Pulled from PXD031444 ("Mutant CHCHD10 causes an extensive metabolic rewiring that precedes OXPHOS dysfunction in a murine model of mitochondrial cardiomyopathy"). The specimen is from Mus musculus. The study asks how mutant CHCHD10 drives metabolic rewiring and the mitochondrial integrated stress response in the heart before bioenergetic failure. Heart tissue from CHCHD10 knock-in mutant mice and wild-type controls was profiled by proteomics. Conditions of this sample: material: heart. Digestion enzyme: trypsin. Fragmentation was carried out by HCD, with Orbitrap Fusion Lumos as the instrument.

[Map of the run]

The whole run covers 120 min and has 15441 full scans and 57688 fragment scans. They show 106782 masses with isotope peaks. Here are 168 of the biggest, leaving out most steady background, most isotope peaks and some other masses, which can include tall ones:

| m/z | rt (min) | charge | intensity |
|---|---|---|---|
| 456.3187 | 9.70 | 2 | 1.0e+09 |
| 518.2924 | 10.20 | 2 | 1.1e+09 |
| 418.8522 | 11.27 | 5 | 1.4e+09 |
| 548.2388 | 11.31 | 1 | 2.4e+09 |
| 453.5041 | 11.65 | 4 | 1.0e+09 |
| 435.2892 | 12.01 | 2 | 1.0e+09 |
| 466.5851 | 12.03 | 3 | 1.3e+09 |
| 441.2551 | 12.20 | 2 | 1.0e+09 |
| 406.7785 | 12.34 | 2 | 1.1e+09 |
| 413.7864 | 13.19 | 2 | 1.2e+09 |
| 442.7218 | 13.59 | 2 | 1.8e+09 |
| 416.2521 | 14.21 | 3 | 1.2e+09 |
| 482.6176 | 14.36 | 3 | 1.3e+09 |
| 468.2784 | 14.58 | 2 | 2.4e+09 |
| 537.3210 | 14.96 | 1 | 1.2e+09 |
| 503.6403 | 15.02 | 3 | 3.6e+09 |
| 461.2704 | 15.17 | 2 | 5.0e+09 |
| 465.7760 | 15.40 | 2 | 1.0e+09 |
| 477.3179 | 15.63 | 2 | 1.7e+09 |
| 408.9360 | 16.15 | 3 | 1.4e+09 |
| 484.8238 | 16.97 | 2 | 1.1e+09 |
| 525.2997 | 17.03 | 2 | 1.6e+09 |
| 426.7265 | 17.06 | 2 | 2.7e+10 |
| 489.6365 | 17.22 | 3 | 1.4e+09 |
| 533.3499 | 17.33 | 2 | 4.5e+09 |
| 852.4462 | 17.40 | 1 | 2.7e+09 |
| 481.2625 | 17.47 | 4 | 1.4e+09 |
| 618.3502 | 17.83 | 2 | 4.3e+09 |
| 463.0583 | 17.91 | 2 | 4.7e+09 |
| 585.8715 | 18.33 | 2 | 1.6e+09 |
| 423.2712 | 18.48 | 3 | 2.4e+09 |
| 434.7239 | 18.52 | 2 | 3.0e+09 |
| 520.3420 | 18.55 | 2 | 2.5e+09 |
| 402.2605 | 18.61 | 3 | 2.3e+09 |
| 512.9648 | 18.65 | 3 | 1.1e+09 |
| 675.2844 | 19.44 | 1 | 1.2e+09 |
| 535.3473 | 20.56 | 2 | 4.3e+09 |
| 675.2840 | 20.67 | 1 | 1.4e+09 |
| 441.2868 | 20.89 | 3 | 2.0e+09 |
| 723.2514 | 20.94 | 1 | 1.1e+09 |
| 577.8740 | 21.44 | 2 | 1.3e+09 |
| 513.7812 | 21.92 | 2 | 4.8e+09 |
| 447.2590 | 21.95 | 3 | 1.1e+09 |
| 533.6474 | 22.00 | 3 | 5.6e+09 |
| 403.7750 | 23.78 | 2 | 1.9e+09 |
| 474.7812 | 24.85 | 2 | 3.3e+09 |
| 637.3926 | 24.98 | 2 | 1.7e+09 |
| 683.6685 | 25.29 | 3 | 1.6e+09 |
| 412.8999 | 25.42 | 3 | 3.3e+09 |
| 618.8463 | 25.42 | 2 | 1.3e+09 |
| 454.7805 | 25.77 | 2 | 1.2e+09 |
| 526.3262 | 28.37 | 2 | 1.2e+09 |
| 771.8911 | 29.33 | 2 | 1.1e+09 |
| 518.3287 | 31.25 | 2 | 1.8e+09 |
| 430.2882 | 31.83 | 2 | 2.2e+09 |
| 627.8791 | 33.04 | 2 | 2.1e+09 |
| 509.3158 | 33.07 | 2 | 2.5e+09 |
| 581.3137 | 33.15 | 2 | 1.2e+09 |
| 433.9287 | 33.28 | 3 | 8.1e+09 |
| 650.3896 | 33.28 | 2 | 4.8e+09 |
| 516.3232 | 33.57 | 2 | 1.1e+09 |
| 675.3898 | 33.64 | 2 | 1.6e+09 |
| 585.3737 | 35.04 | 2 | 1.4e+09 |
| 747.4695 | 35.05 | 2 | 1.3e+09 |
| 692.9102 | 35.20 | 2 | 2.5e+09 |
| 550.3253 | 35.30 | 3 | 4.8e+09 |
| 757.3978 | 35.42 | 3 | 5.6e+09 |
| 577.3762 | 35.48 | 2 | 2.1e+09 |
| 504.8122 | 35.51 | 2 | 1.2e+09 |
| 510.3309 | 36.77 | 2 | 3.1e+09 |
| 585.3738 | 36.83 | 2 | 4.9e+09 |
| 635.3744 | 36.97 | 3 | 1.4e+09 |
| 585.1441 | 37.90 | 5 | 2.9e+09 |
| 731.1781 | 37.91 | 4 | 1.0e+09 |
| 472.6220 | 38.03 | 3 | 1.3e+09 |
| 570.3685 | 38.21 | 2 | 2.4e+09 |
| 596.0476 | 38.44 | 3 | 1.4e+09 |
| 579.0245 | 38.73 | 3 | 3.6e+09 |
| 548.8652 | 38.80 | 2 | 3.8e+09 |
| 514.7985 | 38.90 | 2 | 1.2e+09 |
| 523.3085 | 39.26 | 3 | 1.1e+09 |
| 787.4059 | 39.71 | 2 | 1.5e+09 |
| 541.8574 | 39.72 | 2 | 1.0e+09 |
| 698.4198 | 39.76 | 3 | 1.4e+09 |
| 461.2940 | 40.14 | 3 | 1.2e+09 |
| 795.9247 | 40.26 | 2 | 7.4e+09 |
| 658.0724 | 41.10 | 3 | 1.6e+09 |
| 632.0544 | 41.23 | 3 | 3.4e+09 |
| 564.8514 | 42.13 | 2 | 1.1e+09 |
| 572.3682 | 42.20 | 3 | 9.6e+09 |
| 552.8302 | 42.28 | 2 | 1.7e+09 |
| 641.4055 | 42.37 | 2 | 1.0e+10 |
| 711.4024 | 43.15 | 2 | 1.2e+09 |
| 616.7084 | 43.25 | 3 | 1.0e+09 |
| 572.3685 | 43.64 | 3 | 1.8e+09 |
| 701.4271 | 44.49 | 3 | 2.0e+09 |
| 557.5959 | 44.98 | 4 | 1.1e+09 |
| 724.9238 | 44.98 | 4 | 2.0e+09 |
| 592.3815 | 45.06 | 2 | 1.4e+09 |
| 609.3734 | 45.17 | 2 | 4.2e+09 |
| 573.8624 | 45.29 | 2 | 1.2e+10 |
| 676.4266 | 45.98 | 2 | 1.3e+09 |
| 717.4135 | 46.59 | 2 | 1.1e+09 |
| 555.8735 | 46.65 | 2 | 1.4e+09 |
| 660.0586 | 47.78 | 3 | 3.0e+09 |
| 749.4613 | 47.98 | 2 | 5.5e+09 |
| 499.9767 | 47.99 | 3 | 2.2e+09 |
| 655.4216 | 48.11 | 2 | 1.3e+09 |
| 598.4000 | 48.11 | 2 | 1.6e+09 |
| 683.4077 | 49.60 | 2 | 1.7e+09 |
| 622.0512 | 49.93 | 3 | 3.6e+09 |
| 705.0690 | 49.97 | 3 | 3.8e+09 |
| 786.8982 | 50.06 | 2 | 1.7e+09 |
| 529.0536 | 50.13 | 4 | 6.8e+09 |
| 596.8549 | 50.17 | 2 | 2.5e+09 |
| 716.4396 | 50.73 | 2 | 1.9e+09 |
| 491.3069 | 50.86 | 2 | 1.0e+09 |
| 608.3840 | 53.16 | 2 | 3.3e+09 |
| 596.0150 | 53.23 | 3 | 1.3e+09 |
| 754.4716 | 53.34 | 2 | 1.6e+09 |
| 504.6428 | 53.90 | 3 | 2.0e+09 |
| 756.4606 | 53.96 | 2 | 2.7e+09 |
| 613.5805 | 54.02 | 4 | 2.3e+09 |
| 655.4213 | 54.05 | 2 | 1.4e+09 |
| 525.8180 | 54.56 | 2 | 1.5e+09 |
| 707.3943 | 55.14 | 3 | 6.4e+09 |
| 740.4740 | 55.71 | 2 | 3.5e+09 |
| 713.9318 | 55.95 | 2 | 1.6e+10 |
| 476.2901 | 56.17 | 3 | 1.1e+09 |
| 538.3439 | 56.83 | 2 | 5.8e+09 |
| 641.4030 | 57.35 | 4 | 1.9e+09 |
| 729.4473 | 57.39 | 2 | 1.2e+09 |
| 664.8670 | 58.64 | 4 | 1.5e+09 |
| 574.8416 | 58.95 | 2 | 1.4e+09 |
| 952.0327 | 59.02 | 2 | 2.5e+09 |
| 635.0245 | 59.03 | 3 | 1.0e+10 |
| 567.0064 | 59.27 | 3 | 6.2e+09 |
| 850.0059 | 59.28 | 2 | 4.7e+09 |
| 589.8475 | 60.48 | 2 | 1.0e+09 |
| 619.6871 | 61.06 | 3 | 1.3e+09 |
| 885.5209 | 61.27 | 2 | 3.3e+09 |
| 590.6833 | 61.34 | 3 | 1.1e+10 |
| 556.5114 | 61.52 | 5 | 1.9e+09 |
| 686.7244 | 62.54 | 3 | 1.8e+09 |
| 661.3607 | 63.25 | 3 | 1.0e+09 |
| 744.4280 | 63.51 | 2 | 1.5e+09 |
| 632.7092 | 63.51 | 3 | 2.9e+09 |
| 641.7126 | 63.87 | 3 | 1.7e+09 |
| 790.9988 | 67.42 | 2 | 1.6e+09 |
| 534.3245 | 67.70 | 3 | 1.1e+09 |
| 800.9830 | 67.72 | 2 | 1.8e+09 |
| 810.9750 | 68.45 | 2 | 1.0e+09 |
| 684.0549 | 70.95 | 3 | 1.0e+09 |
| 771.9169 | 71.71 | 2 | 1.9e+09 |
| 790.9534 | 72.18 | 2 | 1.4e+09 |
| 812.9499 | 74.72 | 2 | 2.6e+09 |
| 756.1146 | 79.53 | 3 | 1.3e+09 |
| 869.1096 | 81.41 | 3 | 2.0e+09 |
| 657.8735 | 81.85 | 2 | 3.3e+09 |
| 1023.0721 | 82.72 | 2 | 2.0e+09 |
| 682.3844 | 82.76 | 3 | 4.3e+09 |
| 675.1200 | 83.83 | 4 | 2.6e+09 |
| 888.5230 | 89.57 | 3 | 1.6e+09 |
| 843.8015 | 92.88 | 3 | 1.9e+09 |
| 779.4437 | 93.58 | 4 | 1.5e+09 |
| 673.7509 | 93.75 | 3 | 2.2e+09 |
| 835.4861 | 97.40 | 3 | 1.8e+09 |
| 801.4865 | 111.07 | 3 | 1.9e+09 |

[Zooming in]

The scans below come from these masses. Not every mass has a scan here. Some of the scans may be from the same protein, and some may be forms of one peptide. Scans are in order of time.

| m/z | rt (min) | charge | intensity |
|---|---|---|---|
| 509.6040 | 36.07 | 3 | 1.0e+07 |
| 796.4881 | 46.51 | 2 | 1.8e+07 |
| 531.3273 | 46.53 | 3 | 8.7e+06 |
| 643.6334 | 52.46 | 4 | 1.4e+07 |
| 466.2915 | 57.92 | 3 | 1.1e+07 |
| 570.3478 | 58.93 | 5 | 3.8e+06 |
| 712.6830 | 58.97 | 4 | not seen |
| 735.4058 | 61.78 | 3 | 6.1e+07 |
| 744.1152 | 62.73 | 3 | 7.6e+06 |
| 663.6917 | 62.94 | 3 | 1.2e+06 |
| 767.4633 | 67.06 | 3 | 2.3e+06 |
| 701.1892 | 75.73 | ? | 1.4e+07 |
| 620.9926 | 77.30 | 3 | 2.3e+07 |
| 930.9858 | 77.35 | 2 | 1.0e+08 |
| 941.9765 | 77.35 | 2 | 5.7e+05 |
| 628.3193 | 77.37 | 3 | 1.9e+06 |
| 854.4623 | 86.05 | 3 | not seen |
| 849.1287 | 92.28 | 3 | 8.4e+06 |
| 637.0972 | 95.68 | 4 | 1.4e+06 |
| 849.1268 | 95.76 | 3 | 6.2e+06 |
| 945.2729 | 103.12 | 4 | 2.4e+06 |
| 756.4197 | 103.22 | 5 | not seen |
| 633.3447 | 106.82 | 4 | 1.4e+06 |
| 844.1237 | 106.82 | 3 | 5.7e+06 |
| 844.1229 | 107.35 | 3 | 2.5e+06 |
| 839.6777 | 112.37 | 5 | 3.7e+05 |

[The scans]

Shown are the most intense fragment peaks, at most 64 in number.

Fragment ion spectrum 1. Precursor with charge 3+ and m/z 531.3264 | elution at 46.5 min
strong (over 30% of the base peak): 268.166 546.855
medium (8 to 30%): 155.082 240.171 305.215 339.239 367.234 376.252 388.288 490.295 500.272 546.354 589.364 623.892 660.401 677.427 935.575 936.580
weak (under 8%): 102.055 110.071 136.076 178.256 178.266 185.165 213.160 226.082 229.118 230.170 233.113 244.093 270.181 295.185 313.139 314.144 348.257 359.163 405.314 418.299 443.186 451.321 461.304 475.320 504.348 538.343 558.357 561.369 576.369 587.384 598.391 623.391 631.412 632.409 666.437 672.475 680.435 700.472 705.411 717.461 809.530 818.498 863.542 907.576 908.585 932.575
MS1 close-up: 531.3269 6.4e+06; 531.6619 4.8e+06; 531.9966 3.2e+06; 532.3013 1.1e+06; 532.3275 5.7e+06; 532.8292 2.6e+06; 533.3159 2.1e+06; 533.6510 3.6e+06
Sequence: [TMTpro]-ANVAK[TMTpro]PGLVD, 99%
Source protein: ATP synthase peripheral stalk subunit d, mitochondrial (Atp5pd, Q9DCX2)
Peak labels: 233.113 = y_2, 500.272 = y_5, 932.575 = y_6, 376.252 = b_1, 490.295 = b_2, 589.364 = b_3, 660.401 = b_4, 546.855 = b_5++, 623.892 = b_7++, 680.435 = b_8++, 538.343 = b_5-NH3++, 348.257 = a_1, 561.369 = a_3, 632.409 = a_4, 155.082 = internal PG, 185.165 = internal LV-CO, 213.160 = internal LV, 268.166 = internal PGL, 270.181 = internal GLV, 367.234 = internal PGLV, 504.348 = internal AK[TMTpro], 587.384 = internal K[TMTpro]PG, 700.472 = internal VAK[TMTpro]P, 717.461 = internal NVAK[TMTpro], 305.215 = tag ion

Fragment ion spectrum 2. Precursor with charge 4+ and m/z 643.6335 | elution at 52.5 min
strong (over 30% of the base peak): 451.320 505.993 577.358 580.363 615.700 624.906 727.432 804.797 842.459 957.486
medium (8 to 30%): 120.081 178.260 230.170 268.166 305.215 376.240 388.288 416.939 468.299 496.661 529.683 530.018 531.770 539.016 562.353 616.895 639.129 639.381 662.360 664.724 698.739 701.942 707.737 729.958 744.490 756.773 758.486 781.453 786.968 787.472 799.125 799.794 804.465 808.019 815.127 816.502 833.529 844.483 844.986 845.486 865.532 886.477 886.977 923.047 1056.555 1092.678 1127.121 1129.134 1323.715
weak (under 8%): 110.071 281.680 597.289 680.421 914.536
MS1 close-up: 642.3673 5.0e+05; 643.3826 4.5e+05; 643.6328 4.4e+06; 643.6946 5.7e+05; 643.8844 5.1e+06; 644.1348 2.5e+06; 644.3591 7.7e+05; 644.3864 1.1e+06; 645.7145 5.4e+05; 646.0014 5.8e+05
Sequence: [TMTpro]-RANVAK[TMTpro]PGLVDDFEK[TMTpro], 99%
Source protein: ATP synthase peripheral stalk subunit d, mitochondrial (Atp5pd, Q9DCX2)
Peak labels: 451.320 = y_1, 580.363 = y_2, 727.432 = y_3, 842.459 = y_4, 957.486 = y_5, 1056.555 = y_6, 1323.715 = y_9, 662.360 = y_9++, 816.502 = b_5, 624.906 = b_6++, 416.939 = b_6+++, 701.942 = b_8++, 468.299 = b_8+++, 758.486 = b_9++, 505.993 = b_9+++, 808.019 = b_10++, 539.016 = b_10+++, 865.532 = b_11++, 577.358 = b_11+++, 923.047 = b_12++, 615.700 = b_12+++, 664.724 = b_13+++, 707.737 = b_14+++, 562.353 = y_2-H2O, 281.680 = y_2-H2O++, 914.536 = b_12-NH3++, 639.129 = prec-H2O++++, 639.381 = prec-NH3++++, 268.166 = internal PGL, 597.289 = internal PGLVDD, 120.081 = imm. F, 305.215 = tag ion

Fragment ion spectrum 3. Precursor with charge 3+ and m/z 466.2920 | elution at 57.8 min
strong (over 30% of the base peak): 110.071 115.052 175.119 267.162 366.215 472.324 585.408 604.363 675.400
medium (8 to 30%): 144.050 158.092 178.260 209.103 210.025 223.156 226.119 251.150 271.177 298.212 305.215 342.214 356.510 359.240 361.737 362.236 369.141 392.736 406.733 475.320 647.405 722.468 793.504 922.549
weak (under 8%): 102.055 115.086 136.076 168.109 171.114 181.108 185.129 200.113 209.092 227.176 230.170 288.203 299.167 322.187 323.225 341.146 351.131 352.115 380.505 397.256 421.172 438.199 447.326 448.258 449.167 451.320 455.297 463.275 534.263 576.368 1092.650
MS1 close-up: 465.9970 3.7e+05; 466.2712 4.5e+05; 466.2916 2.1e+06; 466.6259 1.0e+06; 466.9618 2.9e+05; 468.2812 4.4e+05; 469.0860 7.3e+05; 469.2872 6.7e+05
Sequence: [TMTpro]-GLEAHLIALR, 99%
Source protein: N-alpha-acetyltransferase 25, NatB auxiliary subunit (Naa25, Q8BWZ3)
Peak labels: 175.119 = y_1, 288.203 = y_2, 359.240 = y_3, 472.324 = y_4, 585.408 = y_5, 722.468 = y_6, 361.737 = y_6++, 793.504 = y_7, 397.256 = y_7++, 922.549 = y_8, 362.236 = b_1, 475.320 = b_2, 604.363 = b_3, 675.400 = b_4, 406.733 = b_5++, 463.275 = b_6++, 158.092 = y_1-NH3, 271.177 = y_2-NH3, 342.214 = y_3-NH3, 455.297 = y_4-NH3, 447.326 = a_2, 576.368 = a_3, 647.405 = a_4, 181.108 = internal AH-CO, 185.129 = internal IA, 209.103 = internal AH, 223.156 = internal HL-CO, 227.176 = internal LI, 251.150 = internal HL, 298.212 = internal LIA, 322.187 = internal AHL, 102.055 = imm. E, 110.071 = imm. H, 305.215 = tag ion

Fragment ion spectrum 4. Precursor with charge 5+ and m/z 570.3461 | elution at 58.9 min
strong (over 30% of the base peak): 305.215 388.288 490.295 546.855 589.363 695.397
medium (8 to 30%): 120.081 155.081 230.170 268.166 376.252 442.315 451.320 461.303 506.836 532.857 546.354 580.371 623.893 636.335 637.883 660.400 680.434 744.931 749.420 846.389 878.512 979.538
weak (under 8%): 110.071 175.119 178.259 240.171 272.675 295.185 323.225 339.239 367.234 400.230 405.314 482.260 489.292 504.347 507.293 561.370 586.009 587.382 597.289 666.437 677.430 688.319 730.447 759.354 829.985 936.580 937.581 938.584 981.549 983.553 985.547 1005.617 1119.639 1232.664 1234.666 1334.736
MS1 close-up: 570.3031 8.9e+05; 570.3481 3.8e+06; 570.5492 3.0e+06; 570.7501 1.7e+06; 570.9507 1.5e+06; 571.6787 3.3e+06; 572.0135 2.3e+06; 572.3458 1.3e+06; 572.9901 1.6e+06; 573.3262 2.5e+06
Compared with scan 1, the neutral mass is about 1255.74 Da heavier. Shared peaks include that scan's b_1, b_2, b_3, b_4, b_5++, b_7++ and b_8++.
Sequence: [TMTpro]-ANVAK[TMTpro]PGLVDDFEK[TMTpro]K[TMTpro], 99%
Source protein: ATP synthase peripheral stalk subunit d, mitochondrial (Atp5pd, Q9DCX2)
Peak labels: 451.320 = y_1, 442.315 = y_2++, 506.836 = y_3++, 580.371 = y_4++, 637.883 = y_5++, 695.397 = y_6++, 744.931 = y_7++, 829.985 = y_9++, 878.512 = y_10++, 586.009 = y_10+++, 376.252 = b_1, 490.295 = b_2, 589.363 = b_3, 660.400 = b_4, 546.855 = b_5++, 623.893 = b_7++, 680.434 = b_8++, 561.370 = a_3, 155.081 = internal PG, 268.166 = internal PGL, 367.234 = internal PGLV, 482.260 = internal PGLVD, 504.347 = internal AK[TMTpro], 587.382 = internal K[TMTpro]PG, 597.289 = internal PGLVDD, 120.081 = imm. F, 305.215 = tag ion

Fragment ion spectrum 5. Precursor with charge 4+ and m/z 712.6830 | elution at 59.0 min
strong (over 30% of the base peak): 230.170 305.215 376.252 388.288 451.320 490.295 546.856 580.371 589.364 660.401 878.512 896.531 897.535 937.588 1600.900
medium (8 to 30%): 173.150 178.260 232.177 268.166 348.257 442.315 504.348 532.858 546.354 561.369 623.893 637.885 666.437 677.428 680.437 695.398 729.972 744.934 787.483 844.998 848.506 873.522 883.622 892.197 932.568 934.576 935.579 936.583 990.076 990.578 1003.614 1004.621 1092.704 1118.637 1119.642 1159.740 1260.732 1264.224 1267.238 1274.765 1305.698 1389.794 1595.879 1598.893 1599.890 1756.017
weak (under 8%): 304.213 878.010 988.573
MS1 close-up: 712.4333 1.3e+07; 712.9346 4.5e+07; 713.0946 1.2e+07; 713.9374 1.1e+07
The same neutral mass as scan 4, at another charge and at about the same time. Shared peaks include that scan's b_8++, y_1, y_2++, y_4++, y_5++, y_6++, y_7++ and y_10++.
Sequence: [TMTpro]-ANVAK[TMTpro]PGLVDDFEK[TMTpro]K[TMTpro], 99%
Source protein: ATP synthase peripheral stalk subunit d, mitochondrial (Atp5pd, Q9DCX2)
Peak labels: 451.320 = y_1, 883.622 = y_2, 442.315 = y_2++, 1159.740 = y_4, 580.371 = y_4++, 1274.765 = y_5, 637.885 = y_5++, 1389.794 = y_6, 695.398 = y_6++, 744.934 = y_7++, 1756.017 = y_10, 878.512 = y_10++, 376.252 = b_1, 490.295 = b_2, 589.364 = b_3, 660.401 = b_4, 1092.704 = b_5, 546.856 = b_5++, 623.893 = b_7++, 680.437 = b_8++, 729.972 = b_9++, 787.483 = b_10++, 844.998 = b_11++, 348.257 = a_1, 561.369 = a_3, 268.166 = internal PGL, 504.348 = internal AK[TMTpro], 305.215 = tag ion

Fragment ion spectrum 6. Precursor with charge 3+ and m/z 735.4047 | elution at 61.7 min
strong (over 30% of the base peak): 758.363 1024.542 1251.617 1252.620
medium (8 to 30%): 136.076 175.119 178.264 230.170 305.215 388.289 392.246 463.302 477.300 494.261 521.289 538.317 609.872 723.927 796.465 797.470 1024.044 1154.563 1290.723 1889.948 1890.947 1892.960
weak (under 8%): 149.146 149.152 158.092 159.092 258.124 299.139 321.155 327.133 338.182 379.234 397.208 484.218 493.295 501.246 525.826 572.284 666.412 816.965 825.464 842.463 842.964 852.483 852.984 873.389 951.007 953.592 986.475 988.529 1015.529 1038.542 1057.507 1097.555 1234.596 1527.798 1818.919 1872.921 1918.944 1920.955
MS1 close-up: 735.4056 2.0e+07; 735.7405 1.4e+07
Sequence: [TMTpro]-SEK[TMTpro]PPAIDWAYYR, 99%
Source protein: ATP synthase peripheral stalk subunit d, mitochondrial (Atp5pd, Q9DCX2)
Peak labels: 175.119 = y_1, 338.182 = y_2, 501.246 = y_3, 572.284 = y_4, 758.363 = y_5, 873.389 = y_6, 986.475 = y_7, 1057.507 = y_8, 1154.563 = y_9, 1251.617 = y_10, 842.463 = y_11++, 392.246 = b_1, 521.289 = b_2, 953.592 = b_3, 477.300 = b_3++, 525.826 = b_4++, 609.872 = b_6++, 666.412 = b_7++, 723.927 = b_8++, 816.965 = b_9++, 852.483 = b_10++, 158.092 = y_1-NH3, 321.155 = y_2-NH3, 484.218 = y_3-NH3, 1234.596 = y_10-NH3, 493.295 = a_2, 258.124 = internal WA, 299.139 = internal YY-CO, 327.133 = internal YY, 379.234 = internal PPAI, 397.208 = internal PAID, 494.261 = internal PPAID, 136.076 = imm. Y, 159.092 = imm. W, 305.215 = tag ion, 842.964 = y_11++ M+1, 852.984 = b_10++ M+1, 1252.620 = y_10 M+1

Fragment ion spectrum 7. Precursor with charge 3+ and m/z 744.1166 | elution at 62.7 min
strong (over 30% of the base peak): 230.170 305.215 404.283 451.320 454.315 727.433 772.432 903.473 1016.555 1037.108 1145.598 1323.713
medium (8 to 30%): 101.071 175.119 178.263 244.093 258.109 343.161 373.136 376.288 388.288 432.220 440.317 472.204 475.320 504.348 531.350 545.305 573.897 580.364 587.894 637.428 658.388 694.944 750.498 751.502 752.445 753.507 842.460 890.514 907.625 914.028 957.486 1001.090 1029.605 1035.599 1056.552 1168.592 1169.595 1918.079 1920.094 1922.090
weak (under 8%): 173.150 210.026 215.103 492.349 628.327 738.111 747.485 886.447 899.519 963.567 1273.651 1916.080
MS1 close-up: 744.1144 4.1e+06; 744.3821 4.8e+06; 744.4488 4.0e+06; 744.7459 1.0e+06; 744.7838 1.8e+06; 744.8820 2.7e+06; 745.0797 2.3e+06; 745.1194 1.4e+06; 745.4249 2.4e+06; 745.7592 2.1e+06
Compared with scan 2, this peptide measures about 341.18 Da lighter. The peaks in common include scan 2's y_1, y_2, y_3, y_4, y_5, y_6 and y_9. Shifted by that mass, divided by the ion's charge: scan 2's b_5 to 475.320 (b_2 here), b_6++ to 454.315 (b_3++ here), b_8++ to 531.350 (b_5++ here), b_9++ to 587.894 (b_6++ here), b_10++ to 637.428 (b_7++ here).
Sequence: [TMTpro]-VAK[TMTpro]PGLVDDFEK[TMTpro], 99%
Source protein: ATP synthase peripheral stalk subunit d, mitochondrial (Atp5pd, Q9DCX2)
Peak labels: 451.320 = y_1, 580.364 = y_2, 727.433 = y_3, 842.460 = y_4, 957.486 = y_5, 1056.552 = y_6, 1323.713 = y_9, 914.028 = y_11++, 404.283 = b_1, 475.320 = b_2, 907.625 = b_3, 454.315 = b_3++, 531.350 = b_5++, 587.894 = b_6++, 637.428 = b_7++, 694.944 = b_8++, 890.514 = b_11++, 376.288 = a_1, 738.111 = prec-H2O+++, 305.215 = tag ion

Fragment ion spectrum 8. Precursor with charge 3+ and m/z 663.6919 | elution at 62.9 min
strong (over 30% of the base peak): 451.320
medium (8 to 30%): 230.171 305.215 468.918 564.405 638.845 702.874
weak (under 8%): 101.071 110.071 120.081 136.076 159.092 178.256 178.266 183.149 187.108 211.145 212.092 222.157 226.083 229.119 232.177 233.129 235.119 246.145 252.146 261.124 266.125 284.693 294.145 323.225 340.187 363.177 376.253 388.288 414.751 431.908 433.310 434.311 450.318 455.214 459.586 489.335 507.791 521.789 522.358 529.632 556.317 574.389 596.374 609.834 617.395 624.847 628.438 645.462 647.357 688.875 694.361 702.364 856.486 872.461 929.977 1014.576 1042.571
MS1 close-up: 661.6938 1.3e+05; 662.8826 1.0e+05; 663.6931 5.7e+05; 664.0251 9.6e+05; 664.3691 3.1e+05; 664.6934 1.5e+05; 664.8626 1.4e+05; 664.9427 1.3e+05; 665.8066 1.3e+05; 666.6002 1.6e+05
Sequence: K[TMTpro]YPYWPHQPIENL, 45%; [TMTpro]-KYPYWPHQPIENL, 30%
Source protein: ATP synthase peripheral stalk subunit d, mitochondrial (Atp5pd, Q9DCX2), if the peptide is right
Peak labels (best match): 246.145 = y_2, 596.374 = b_2, 856.486 = b_4, 1042.571 = b_5, 521.789 = b_5++, 638.845 = b_7++, 702.874 = b_8++, 872.461 = b_11++, 229.119 = y_2-NH3, 694.361 = b_8-NH3++, 1014.576 = a_5, 101.071 = imm. Q, 110.071 = imm. H, 136.076 = imm. Y, 159.092 = imm. W, 305.215 = tag ion

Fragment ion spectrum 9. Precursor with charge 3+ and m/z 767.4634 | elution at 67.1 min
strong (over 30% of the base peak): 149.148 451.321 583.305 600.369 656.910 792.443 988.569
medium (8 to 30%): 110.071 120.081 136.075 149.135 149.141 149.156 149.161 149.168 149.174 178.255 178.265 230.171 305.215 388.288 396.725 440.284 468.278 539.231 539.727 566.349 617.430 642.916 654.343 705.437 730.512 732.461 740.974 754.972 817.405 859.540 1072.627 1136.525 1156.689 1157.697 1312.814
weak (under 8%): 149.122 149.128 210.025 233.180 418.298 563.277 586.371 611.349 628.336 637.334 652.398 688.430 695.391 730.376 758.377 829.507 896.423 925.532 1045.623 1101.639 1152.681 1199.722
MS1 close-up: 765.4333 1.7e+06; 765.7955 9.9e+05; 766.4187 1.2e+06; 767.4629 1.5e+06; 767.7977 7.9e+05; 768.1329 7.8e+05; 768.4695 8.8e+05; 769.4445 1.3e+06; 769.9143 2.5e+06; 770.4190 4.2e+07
Sequence: [TMTpro]-YN[Deamidated]ALK[TMTpro]IPVPEDK[TMTpro], 99%
Source protein: ATP synthase peripheral stalk subunit d, mitochondrial (Atp5pd, Q9DCX2)
Peak labels: 451.321 = y_1, 566.349 = y_2, 695.391 = y_3, 792.443 = y_4, 396.725 = y_4++, 988.569 = y_6, 1101.639 = y_7, 859.540 = y_10++, 468.278 = b_1, 583.305 = b_2, 654.343 = b_3, 1199.722 = b_5, 600.369 = b_5++, 1312.814 = b_6, 656.910 = b_6++, 705.437 = b_7++, 754.972 = b_8++, 925.532 = b_11++, 440.284 = a_1, 617.430 = internal ALK[TMTpro], 730.512 = internal ALK[TMTpro]I, 732.461 = internal N[Deamidated]ALK[TMTpro], 136.075 = imm. Y, 305.215 = tag ion

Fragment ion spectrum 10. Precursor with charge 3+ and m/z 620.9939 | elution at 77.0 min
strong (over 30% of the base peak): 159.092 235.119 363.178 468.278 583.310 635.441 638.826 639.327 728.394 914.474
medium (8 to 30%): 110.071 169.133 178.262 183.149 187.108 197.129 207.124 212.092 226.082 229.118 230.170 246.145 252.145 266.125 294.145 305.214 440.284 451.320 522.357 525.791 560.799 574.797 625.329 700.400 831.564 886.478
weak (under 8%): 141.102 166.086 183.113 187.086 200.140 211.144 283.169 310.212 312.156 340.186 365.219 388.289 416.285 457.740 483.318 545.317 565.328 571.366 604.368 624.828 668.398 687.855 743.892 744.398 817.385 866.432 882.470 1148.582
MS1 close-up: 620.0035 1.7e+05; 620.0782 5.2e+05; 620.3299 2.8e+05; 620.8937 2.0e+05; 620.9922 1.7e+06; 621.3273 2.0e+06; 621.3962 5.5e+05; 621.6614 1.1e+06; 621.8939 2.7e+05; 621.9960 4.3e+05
Sequence: [TMTpro]-YPYWPHQPIENL, 99%
Source protein: ATP synthase peripheral stalk subunit d, mitochondrial (Atp5pd, Q9DCX2)
Peak labels: 246.145 = y_2, 468.278 = b_1, 565.328 = b_2, 728.394 = b_3, 914.474 = b_4, 1148.582 = b_6, 574.797 = b_6++, 638.826 = b_7++, 743.892 = b_9++, 229.118 = y_2-NH3, 440.284 = a_1, 700.400 = a_3, 886.478 = a_4, 183.149 = internal PI-CO, 207.124 = internal PH-CO, 211.144 = internal PI, 235.119 = internal PH, 266.125 = internal HQ, 340.186 = internal PIE, 363.178 = internal PHQ, 110.071 = imm. H, 159.092 = imm. W, 305.214 = tag ion, 639.327 = b_7++ M+1, 744.398 = b_9++ M+1

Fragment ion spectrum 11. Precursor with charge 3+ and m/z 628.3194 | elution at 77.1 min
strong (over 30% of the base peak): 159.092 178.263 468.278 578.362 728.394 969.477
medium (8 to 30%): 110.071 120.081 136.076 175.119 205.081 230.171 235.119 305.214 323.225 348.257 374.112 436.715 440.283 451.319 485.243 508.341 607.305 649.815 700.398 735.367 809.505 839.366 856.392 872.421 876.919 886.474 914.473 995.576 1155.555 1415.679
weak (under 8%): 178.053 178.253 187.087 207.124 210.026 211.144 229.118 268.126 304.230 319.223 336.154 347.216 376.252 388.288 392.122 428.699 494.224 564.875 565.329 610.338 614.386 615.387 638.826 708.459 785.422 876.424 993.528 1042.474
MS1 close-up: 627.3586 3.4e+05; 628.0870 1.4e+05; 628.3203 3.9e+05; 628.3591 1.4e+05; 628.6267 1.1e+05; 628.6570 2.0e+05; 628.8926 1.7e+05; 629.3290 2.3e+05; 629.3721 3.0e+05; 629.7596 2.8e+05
Relative to scan 10, this peptide measures about 21.98 Da heavier. The peaks in common include scan 10's b_1, b_2, b_3, b_4 and b_7++.
Sequence: [TMTpro]-YPYWPHQPIENL plus a sodium ion in place of a proton (+21.982 Da), site not determined, 90%
Source protein: ATP synthase peripheral stalk subunit d, mitochondrial (Atp5pd, Q9DCX2)
Peak labels: 607.305 = y_5, 735.367 = y_6, 872.421 = y_7, 436.715 = y_7++, 969.477 = y_8, 485.243 = y_8++, 1155.555 = y_9, 1415.679 = y_11, 468.278 = b_1, 565.329 = b_2, 728.394 = b_3, 914.473 = b_4, 638.826 = b_7++, 876.424 = b_11++, 229.118 = y_2-NH3, 440.283 = a_1, 700.398 = a_3, 886.474 = a_4, 207.124 = internal PH-CO, 211.144 = internal PI, 235.119 = internal PH, 110.071 = imm. H, 136.076 = imm. Y, 159.092 = imm. W, 305.214 = tag ion

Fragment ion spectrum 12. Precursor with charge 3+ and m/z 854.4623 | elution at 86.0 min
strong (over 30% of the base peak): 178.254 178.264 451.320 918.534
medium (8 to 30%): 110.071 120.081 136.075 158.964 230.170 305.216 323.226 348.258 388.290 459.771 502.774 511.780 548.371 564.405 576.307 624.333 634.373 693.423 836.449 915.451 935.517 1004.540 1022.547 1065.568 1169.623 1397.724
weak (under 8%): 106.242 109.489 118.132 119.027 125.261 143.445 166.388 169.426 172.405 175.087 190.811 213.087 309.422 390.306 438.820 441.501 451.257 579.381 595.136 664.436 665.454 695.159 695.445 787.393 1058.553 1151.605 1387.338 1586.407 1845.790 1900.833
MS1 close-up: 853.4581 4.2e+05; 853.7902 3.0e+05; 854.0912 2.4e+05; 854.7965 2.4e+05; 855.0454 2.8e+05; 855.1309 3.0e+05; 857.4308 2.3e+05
Sequence: [TMTpro]-TIDW[Oxidation]VSFVEVM[Oxidation]PQNQK[TMTpro], 90%
Source protein: ATP synthase peripheral stalk subunit d, mitochondrial (Atp5pd, Q9DCX2)
Peak labels: 451.320 = y_1, 579.381 = y_2, 693.423 = y_3, 918.534 = y_5, 459.771 = y_5++, 1065.568 = y_6, 634.373 = b_3, 836.449 = b_4, 935.517 = b_5, 1022.547 = b_6, 1169.623 = b_7, 1397.724 = b_9, 451.257 = y_5-NH3++, 1004.540 = b_6-H2O, 1151.605 = b_7-H2O, 120.081 = imm. F, 305.216 = tag ion

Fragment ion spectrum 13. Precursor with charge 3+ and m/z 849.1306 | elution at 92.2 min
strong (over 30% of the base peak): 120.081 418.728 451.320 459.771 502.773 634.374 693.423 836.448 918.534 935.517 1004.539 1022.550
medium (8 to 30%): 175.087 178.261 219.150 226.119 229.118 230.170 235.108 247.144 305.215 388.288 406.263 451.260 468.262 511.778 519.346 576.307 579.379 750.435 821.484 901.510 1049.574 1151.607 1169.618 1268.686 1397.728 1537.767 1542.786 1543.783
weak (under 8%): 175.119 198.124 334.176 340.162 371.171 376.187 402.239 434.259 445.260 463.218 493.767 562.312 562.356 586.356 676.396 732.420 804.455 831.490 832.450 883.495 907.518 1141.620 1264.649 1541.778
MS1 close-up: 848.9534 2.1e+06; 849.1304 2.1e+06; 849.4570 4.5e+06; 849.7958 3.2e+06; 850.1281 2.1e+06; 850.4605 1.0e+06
Compared with scan 12, the neutral mass is about 16.00 Da lighter. Recurring here: scan 12's b_6, b_7, b_9, y_1, y_2, y_3, y_5 and y_5++. Shifted by that mass: that scan's y_6 to 1049.574.
Sequence: [TMTpro]-TIDW[Oxidation]VSFVEVMPQNQK[TMTpro], 90%
Source protein: ATP synthase peripheral stalk subunit d, mitochondrial (Atp5pd, Q9DCX2)
Peak labels: 451.320 = y_1, 579.379 = y_2, 693.423 = y_3, 821.484 = y_4, 918.534 = y_5, 459.771 = y_5++, 1049.574 = y_6, 406.263 = b_1, 519.346 = b_2, 634.374 = b_3, 836.448 = b_4, 935.517 = b_5, 1022.550 = b_6, 1169.618 = b_7, 1268.686 = b_8, 1397.728 = b_9, 562.356 = y_2-NH3, 676.396 = y_3-NH3, 804.455 = y_4-NH3, 901.510 = y_5-NH3, 451.260 = y_5-NH3++, 1004.539 = b_6-H2O, 1151.607 = b_7-H2O, 907.518 = a_5, 1141.620 = a_7, 198.124 = internal PQ-CO, 219.150 = internal FV-CO, 226.119 = internal PQ, 229.118 = internal ID, 235.108 = internal SF, 247.144 = internal FV, 334.176 = internal VSF, 340.162 = internal PQN, 376.187 = internal FVE, 463.218 = internal SFVE, 120.081 = imm. F, 305.215 = tag ion

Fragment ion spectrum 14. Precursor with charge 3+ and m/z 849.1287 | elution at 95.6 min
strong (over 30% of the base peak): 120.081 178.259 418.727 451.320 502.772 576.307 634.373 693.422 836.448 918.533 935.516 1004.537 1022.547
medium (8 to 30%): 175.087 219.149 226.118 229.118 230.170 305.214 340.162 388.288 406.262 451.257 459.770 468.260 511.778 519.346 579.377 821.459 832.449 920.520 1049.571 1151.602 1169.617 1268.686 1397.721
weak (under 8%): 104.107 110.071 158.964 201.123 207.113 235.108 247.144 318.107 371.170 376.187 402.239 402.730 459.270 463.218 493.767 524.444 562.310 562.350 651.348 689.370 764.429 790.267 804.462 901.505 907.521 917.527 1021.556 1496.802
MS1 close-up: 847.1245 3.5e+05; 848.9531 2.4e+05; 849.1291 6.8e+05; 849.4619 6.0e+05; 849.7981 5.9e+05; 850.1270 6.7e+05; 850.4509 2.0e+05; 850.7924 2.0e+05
The same precursor as scan 13, but 3 min later. The peaks in common include that scan's b_8, b_9, y_1, y_2, y_3, y_5, y_5++ and y_6.
Sequence: [TMTpro]-TIDW[Oxidation]VSFVEVMPQNQK[TMTpro], 90%
Source protein: ATP synthase peripheral stalk subunit d, mitochondrial (Atp5pd, Q9DCX2)
Peak labels: 451.320 = y_1, 579.377 = y_2, 693.422 = y_3, 918.533 = y_5, 459.770 = y_5++, 1049.571 = y_6, 406.262 = b_1, 519.346 = b_2, 634.373 = b_3, 836.448 = b_4, 935.516 = b_5, 1022.547 = b_6, 1169.617 = b_7, 1268.686 = b_8, 1397.721 = b_9, 1496.802 = b_10, 562.350 = y_2-NH3, 402.730 = y_4-NH3++, 901.505 = y_5-NH3, 451.257 = y_5-NH3++, 1004.537 = b_6-H2O, 1151.602 = b_7-H2O, 907.521 = a_5, 201.123 = internal ID-CO, 207.113 = internal SF-CO, 219.149 = internal FV-CO, 226.118 = internal PQ, 229.118 = internal ID, 235.108 = internal SF, 247.144 = internal FV, 318.107 = internal DW[Oxidation], 340.162 = internal PQN, 371.170 = internal QNQ, 376.187 = internal FVE, 463.218 = internal SFVE, 120.081 = imm. F, 305.214 = tag ion

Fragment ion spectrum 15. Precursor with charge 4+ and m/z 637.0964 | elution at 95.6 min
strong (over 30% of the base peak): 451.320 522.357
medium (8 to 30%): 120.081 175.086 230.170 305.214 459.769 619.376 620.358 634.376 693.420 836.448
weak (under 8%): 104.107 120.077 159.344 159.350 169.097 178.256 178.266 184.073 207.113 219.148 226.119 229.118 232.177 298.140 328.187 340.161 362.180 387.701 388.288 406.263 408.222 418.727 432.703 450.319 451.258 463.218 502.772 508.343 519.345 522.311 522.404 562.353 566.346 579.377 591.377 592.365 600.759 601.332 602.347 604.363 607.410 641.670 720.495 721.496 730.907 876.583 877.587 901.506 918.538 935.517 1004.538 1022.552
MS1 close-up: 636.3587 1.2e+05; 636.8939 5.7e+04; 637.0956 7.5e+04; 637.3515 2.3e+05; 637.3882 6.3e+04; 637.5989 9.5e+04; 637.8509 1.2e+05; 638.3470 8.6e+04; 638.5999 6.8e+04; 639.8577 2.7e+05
Same neutral mass as scan 14, at another charge and at about the same time. The peaks in common include scan 14's b_4, b_5, b_6, y_1, y_2, y_3, y_5 and y_5++.
Sequence: [TMTpro]-TIDW[Oxidation]VSFVEVMPQNQK[TMTpro], 90%
Source protein: ATP synthase peripheral stalk subunit d, mitochondrial (Atp5pd, Q9DCX2)
Peak labels: 451.320 = y_1, 579.377 = y_2, 693.420 = y_3, 918.538 = y_5, 459.769 = y_5++, 406.263 = b_1, 519.345 = b_2, 634.376 = b_3, 836.448 = b_4, 935.517 = b_5, 1022.552 = b_6, 562.353 = y_2-NH3, 901.506 = y_5-NH3, 451.258 = y_5-NH3++, 1004.538 = b_6-H2O, 328.187 = internal VEV, 340.161 = internal PQN, 463.218 = internal SFVE, 120.081 = imm. F, 305.214 = tag ion

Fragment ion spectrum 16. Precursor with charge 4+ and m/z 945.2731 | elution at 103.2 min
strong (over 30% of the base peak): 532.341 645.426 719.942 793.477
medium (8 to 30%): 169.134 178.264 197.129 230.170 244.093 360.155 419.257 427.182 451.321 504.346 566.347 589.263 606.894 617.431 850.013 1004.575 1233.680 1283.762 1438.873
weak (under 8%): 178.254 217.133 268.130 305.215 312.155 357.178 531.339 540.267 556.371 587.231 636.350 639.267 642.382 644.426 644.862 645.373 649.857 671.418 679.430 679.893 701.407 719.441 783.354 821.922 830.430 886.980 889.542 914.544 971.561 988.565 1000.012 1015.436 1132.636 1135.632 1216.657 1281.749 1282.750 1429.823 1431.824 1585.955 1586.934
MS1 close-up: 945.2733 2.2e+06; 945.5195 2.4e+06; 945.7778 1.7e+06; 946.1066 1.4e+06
Sequence: [TMTpro]-NIIPFDQM[Oxidation]TIDDLNEIFPETK[TMTpro]LDK[TMTpro], 90%
Source protein: ATP synthase peripheral stalk subunit d, mitochondrial (Atp5pd, Q9DCX2)
Peak labels: 451.321 = y_1, 566.347 = y_2, 679.430 = y_3, 556.371 = y_4++, 606.894 = y_5++, 671.418 = y_6++, 1438.873 = y_7, 719.942 = y_7++, 1585.955 = y_8, 793.477 = y_8++, 850.013 = y_9++, 914.544 = y_10++, 971.561 = y_11++, 419.257 = b_1, 532.341 = b_2, 645.426 = b_3, 889.542 = b_5, 1004.575 = b_6, 1132.636 = b_7, 504.346 = a_2, 617.431 = a_3, 244.093 = internal DQ, 357.178 = internal LNE, 360.155 = internal PFD, 988.565 = internal PETK[TMTpro]LD, 305.215 = tag ion

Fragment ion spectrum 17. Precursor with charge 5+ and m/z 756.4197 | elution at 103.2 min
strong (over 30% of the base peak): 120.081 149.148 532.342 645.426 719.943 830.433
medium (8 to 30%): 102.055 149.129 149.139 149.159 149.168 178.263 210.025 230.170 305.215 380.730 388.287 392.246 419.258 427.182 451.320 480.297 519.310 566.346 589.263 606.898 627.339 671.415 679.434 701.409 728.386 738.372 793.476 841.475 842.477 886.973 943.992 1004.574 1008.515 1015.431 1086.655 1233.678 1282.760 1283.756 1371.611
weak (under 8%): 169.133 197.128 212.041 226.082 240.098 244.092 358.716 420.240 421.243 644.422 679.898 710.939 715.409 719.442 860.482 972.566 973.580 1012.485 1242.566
The same neutral mass as scan 16, in a different charge state and at about the same time. Recurring here: that scan's b_6, y_1, y_2, y_3, y_5++, y_6++, y_7++ and y_8++.
Sequence: [TMTpro]-NIIPFDQM[Oxidation]TIDDLNEIFPETK[TMTpro]LDK[TMTpro], 90%
Source protein: ATP synthase peripheral stalk subunit d, mitochondrial (Atp5pd, Q9DCX2)
Peak labels: 451.320 = y_1, 566.346 = y_2, 679.434 = y_3, 606.898 = y_5++, 671.415 = y_6++, 719.943 = y_7++, 480.297 = y_7+++, 793.476 = y_8++, 419.258 = b_1, 532.342 = b_2, 645.426 = b_3, 1004.574 = b_6, 710.939 = y_7-H2O++, 244.092 = internal DQ, 102.055 = imm. E, 120.081 = imm. F, 305.215 = tag ion

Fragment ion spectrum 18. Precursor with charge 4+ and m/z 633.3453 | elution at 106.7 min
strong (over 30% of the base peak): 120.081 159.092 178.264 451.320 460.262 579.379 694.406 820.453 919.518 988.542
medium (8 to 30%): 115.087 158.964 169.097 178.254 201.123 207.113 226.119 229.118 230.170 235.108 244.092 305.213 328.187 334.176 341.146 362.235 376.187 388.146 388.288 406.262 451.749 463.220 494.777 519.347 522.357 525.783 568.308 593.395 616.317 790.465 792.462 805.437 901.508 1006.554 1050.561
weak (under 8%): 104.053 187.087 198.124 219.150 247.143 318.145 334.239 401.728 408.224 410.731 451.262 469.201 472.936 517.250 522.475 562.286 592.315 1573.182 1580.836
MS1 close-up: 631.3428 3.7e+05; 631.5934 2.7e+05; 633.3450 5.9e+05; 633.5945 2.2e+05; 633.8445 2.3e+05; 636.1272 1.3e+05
Against scan 15, the neutral mass is about 15.00 Da lighter. The peaks in common include that scan's b_1, b_2, y_1 and y_2.
Sequence: [TMTpro]-TIDWVSFVEVMPQN[Deamidated]QK[TMTpro], 98%
Source protein: ATP synthase peripheral stalk subunit d, mitochondrial (Atp5pd, Q9DCX2)
Peak labels: 451.320 = y_1, 579.379 = y_2, 694.406 = y_3, 460.262 = y_5++, 1050.561 = y_6, 525.783 = y_6++, 406.262 = b_1, 519.347 = b_2, 820.453 = b_4, 919.518 = b_5, 1006.554 = b_6, 805.437 = y_4-NH3, 451.749 = y_5-NH3++, 901.508 = b_5-H2O, 988.542 = b_6-H2O, 792.462 = a_4, 198.124 = internal PQ-CO, 201.123 = internal ID-CO, 207.113 = internal SF-CO, 219.150 = internal FV-CO, 226.119 = internal PQ, 229.118 = internal ID, 235.108 = internal SF, 244.092 = internal QN[Deamidated], 247.143 = internal FV, 328.187 = internal VEV, 334.176 = internal VSF, 341.146 = internal PQN[Deamidated], 376.187 = internal FVE, 463.220 = internal SFVE, 469.201 = internal PQN[Deamidated]Q, 104.053 = imm. M, 120.081 = imm. F, 159.092 = imm. W, 305.213 = tag ion

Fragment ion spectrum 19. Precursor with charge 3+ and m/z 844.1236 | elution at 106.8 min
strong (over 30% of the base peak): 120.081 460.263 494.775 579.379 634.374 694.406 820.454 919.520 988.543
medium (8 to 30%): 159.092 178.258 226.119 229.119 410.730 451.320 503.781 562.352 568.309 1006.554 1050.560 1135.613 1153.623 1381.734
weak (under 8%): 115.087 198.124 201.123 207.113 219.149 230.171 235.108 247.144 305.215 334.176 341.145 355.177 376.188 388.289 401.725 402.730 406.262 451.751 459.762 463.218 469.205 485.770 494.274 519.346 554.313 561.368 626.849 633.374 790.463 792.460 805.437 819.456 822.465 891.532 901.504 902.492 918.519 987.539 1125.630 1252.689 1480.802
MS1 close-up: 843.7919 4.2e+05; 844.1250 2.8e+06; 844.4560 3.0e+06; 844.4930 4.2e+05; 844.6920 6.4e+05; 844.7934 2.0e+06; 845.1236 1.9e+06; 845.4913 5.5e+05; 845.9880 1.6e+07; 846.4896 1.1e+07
The same neutral mass as scan 18, in a different charge state and at about the same time. Shared peaks include scan 18's b_4, b_5, b_6, y_1, y_2, y_3, y_5++ and y_6.
Sequence: [TMTpro]-TIDWVSFVEVMPQN[Deamidated]QK[TMTpro], 99%
Source protein: ATP synthase peripheral stalk subunit d, mitochondrial (Atp5pd, Q9DCX2)
Peak labels: 451.320 = y_1, 579.379 = y_2, 694.406 = y_3, 822.465 = y_4, 460.263 = y_5++, 1050.560 = y_6, 406.262 = b_1, 519.346 = b_2, 634.374 = b_3, 820.454 = b_4, 919.520 = b_5, 1006.554 = b_6, 1153.623 = b_7, 1252.689 = b_8, 1381.734 = b_9, 1480.802 = b_10, 561.368 = y_2-H2O, 562.352 = y_2-NH3, 805.437 = y_4-NH3, 902.492 = y_5-NH3, 451.751 = y_5-NH3++, 901.504 = b_5-H2O, 988.543 = b_6-H2O, 1135.613 = b_7-H2O, 792.460 = a_4, 891.532 = a_5, 1125.630 = a_7, 198.124 = internal PQ-CO, 201.123 = internal ID-CO, 207.113 = internal SF-CO, 219.149 = internal FV-CO, 226.119 = internal PQ, 229.119 = internal ID, 235.108 = internal SF, 247.144 = internal FV, 334.176 = internal VSF, 341.145 = internal PQN[Deamidated], 376.188 = internal FVE, 463.218 = internal SFVE, 469.205 = internal PQN[Deamidated]Q, 120.081 = imm. F, 159.092 = imm. W, 305.215 = tag ion

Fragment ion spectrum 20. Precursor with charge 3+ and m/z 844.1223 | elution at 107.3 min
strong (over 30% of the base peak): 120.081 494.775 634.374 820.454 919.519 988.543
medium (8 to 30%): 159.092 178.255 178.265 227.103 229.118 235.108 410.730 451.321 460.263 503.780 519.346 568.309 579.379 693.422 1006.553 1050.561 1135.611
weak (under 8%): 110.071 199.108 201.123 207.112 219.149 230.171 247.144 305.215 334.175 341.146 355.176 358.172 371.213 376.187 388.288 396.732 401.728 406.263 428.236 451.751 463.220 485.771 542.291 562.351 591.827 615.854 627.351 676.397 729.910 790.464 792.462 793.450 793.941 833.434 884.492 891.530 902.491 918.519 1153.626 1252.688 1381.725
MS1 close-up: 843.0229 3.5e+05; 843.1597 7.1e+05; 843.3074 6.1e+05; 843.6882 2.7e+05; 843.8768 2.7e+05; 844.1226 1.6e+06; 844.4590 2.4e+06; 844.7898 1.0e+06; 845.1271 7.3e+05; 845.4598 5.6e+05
Same precursor as scan 19. A modification may sit on another residue here, which would move the fragments between the two sites. Shared peaks include that scan's b_6, b_7, b_8, b_9, y_1, y_2, y_5++ and y_6.
Sequence: [TMTpro]-TIDWVSFVEVMPQ[Deamidated]NQK[TMTpro], 95%
Source protein: ATP synthase peripheral stalk subunit d, mitochondrial (Atp5pd, Q9DCX2)
Peak labels: 451.321 = y_1, 579.379 = y_2, 693.422 = y_3, 460.263 = y_5++, 1050.561 = y_6, 406.263 = b_1, 519.346 = b_2, 634.374 = b_3, 820.454 = b_4, 919.519 = b_5, 1006.553 = b_6, 1153.626 = b_7, 1252.688 = b_8, 1381.725 = b_9, 562.351 = y_2-NH3, 676.397 = y_3-NH3, 902.491 = y_5-NH3, 451.751 = y_5-NH3++, 988.543 = b_6-H2O, 1135.611 = b_7-H2O, 792.462 = a_4, 891.530 = a_5, 199.108 = internal PQ[Deamidated]-CO, 201.123 = internal ID-CO, 207.112 = internal SF-CO, 219.149 = internal FV-CO, 227.103 = internal PQ[Deamidated], 229.118 = internal ID, 235.108 = internal SF, 247.144 = internal FV, 334.175 = internal VSF, 341.146 = internal PQ[Deamidated]N, 376.187 = internal FVE, 463.220 = internal SFVE, 120.081 = imm. F, 159.092 = imm. W, 305.215 = tag ion

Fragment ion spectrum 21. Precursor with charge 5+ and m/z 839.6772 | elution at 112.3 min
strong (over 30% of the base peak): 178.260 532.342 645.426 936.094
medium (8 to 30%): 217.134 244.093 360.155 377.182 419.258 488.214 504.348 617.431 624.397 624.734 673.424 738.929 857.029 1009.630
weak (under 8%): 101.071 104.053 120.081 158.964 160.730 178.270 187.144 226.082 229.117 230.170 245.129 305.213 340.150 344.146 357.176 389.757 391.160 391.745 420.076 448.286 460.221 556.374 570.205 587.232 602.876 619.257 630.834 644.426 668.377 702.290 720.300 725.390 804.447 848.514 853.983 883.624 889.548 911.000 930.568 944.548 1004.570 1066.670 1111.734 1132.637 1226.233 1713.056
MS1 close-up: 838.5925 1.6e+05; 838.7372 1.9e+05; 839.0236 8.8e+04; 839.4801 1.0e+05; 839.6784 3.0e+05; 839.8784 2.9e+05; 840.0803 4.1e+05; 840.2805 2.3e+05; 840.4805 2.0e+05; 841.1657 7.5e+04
Relative to scan 16, the neutral mass is about 416.29 Da heavier. Shared peaks include scan 16's b_1, b_2, b_3, b_5, b_6 and b_7.
Sequence: [TMTpro]-NIIPFDQMTIDDLNEIFPETK[TMTpro]LDK[TMTpro]K[TMTpro], 90%
Source protein: ATP synthase peripheral stalk subunit d, mitochondrial (Atp5pd, Q9DCX2)
Peak labels: 883.624 = y_2, 1111.734 = y_4, 556.374 = y_4++, 936.094 = y_8++, 624.397 = y_8+++, 1009.630 = y_9++, 673.424 = y_9+++, 419.258 = b_1, 532.342 = b_2, 645.426 = b_3, 889.548 = b_5, 1004.570 = b_6, 1132.637 = b_7, 504.348 = a_2, 617.431 = a_3, 217.134 = internal PF-CO, 229.117 = internal ID, 244.093 = internal DQ, 245.129 = internal PF, 344.146 = internal IDD, 357.176 = internal LNE, 360.155 = internal PFD, 391.160 = internal FDQ, 488.214 = internal PFDQ, 619.257 = internal PFDQM, 720.300 = internal PFDQMT, 101.071 = imm. Q, 104.053 = imm. M, 120.081 = imm. F, 305.213 = tag ion, 624.734 = y_8+++ M+1

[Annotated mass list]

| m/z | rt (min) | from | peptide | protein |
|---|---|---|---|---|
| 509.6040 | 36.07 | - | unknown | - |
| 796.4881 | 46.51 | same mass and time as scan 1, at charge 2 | [TMTpro]-ANVAK[TMTpro]PGLVD | Atp5pd |
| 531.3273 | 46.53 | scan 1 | [TMTpro]-ANVAK[TMTpro]PGLVD | Atp5pd |
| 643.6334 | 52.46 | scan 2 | [TMTpro]-RANVAK[TMTpro]PGLVDDFEK[TMTpro] | Atp5pd |
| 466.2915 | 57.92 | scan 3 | [TMTpro]-GLEAHLIALR | Naa25 |
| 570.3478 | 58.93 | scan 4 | [TMTpro]-ANVAK[TMTpro]PGLVDDFEK[TMTpro]K[TMTpro] | Atp5pd |
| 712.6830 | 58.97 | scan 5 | [TMTpro]-ANVAK[TMTpro]PGLVDDFEK[TMTpro]K[TMTpro] | Atp5pd |
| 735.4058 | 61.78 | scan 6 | [TMTpro]-SEK[TMTpro]PPAIDWAYYR | Atp5pd |
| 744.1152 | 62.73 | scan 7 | [TMTpro]-VAK[TMTpro]PGLVDDFEK[TMTpro] | Atp5pd |
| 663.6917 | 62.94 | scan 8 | K[TMTpro]YPYWPHQPIENL (only a guess) | Atp5pd, if the peptide is right |
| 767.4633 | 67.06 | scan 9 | [TMTpro]-YN[Deamidated]ALK[TMTpro]IPVPEDK[TMTpro] | Atp5pd |
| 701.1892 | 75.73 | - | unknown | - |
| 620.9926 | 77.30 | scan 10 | [TMTpro]-YPYWPHQPIENL | Atp5pd |
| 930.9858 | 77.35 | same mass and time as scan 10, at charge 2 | [TMTpro]-YPYWPHQPIENL | Atp5pd |
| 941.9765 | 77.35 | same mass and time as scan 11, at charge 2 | [TMTpro]-YPYWPHQPIENL plus a sodium ion in place of a proton (+21.982 Da), site not determined | Atp5pd |
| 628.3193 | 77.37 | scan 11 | [TMTpro]-YPYWPHQPIENL + a sodium ion in place of a proton (+21.982 Da) (site open) | Atp5pd |
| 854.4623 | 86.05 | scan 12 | [TMTpro]-TIDW[Oxidation]VSFVEVM[Oxidation]PQNQK[TMTpro] | Atp5pd |
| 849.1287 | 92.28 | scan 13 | [TMTpro]-TIDW[Oxidation]VSFVEVMPQNQK[TMTpro] | Atp5pd |
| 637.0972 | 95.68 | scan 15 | [TMTpro]-TIDW[Oxidation]VSFVEVMPQNQK[TMTpro] | Atp5pd |
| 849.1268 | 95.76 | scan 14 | [TMTpro]-TIDW[Oxidation]VSFVEVMPQNQK[TMTpro] | Atp5pd |
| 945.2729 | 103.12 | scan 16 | [TMTpro]-NIIPFDQM[Oxidation]TIDDLNEIFPETK[TMTpro]LDK[TMTpro] | Atp5pd |
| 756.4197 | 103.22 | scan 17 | [TMTpro]-NIIPFDQM[Oxidation]TIDDLNEIFPETK[TMTpro]LDK[TMTpro] | Atp5pd |
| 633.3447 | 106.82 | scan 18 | [TMTpro]-TIDWVSFVEVMPQN[Deamidated]QK[TMTpro] | Atp5pd |
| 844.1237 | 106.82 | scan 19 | [TMTpro]-TIDWVSFVEVMPQN[Deamidated]QK[TMTpro] | Atp5pd |
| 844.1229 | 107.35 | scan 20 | [TMTpro]-TIDWVSFVEVMPQ[Deamidated]NQK[TMTpro] | Atp5pd |
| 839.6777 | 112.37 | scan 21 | [TMTpro]-NIIPFDQMTIDDLNEIFPETK[TMTpro]LDK[TMTpro]K[TMTpro] | Atp5pd |

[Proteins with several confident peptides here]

- Scans 1, 2, 4, 5, 6, 7, 9, 10, 11, 12, 13, 14, 15, 16, 17, 18, 19, 20 and 21: 10 peptides of ATP synthase peripheral stalk subunit d, mitochondrial (Atp5pd, Q9DCX2). These scans cover residues 10-25, 46-85, 124-148 and 150-161 of its 161 residues. Scan 8 may belong here too.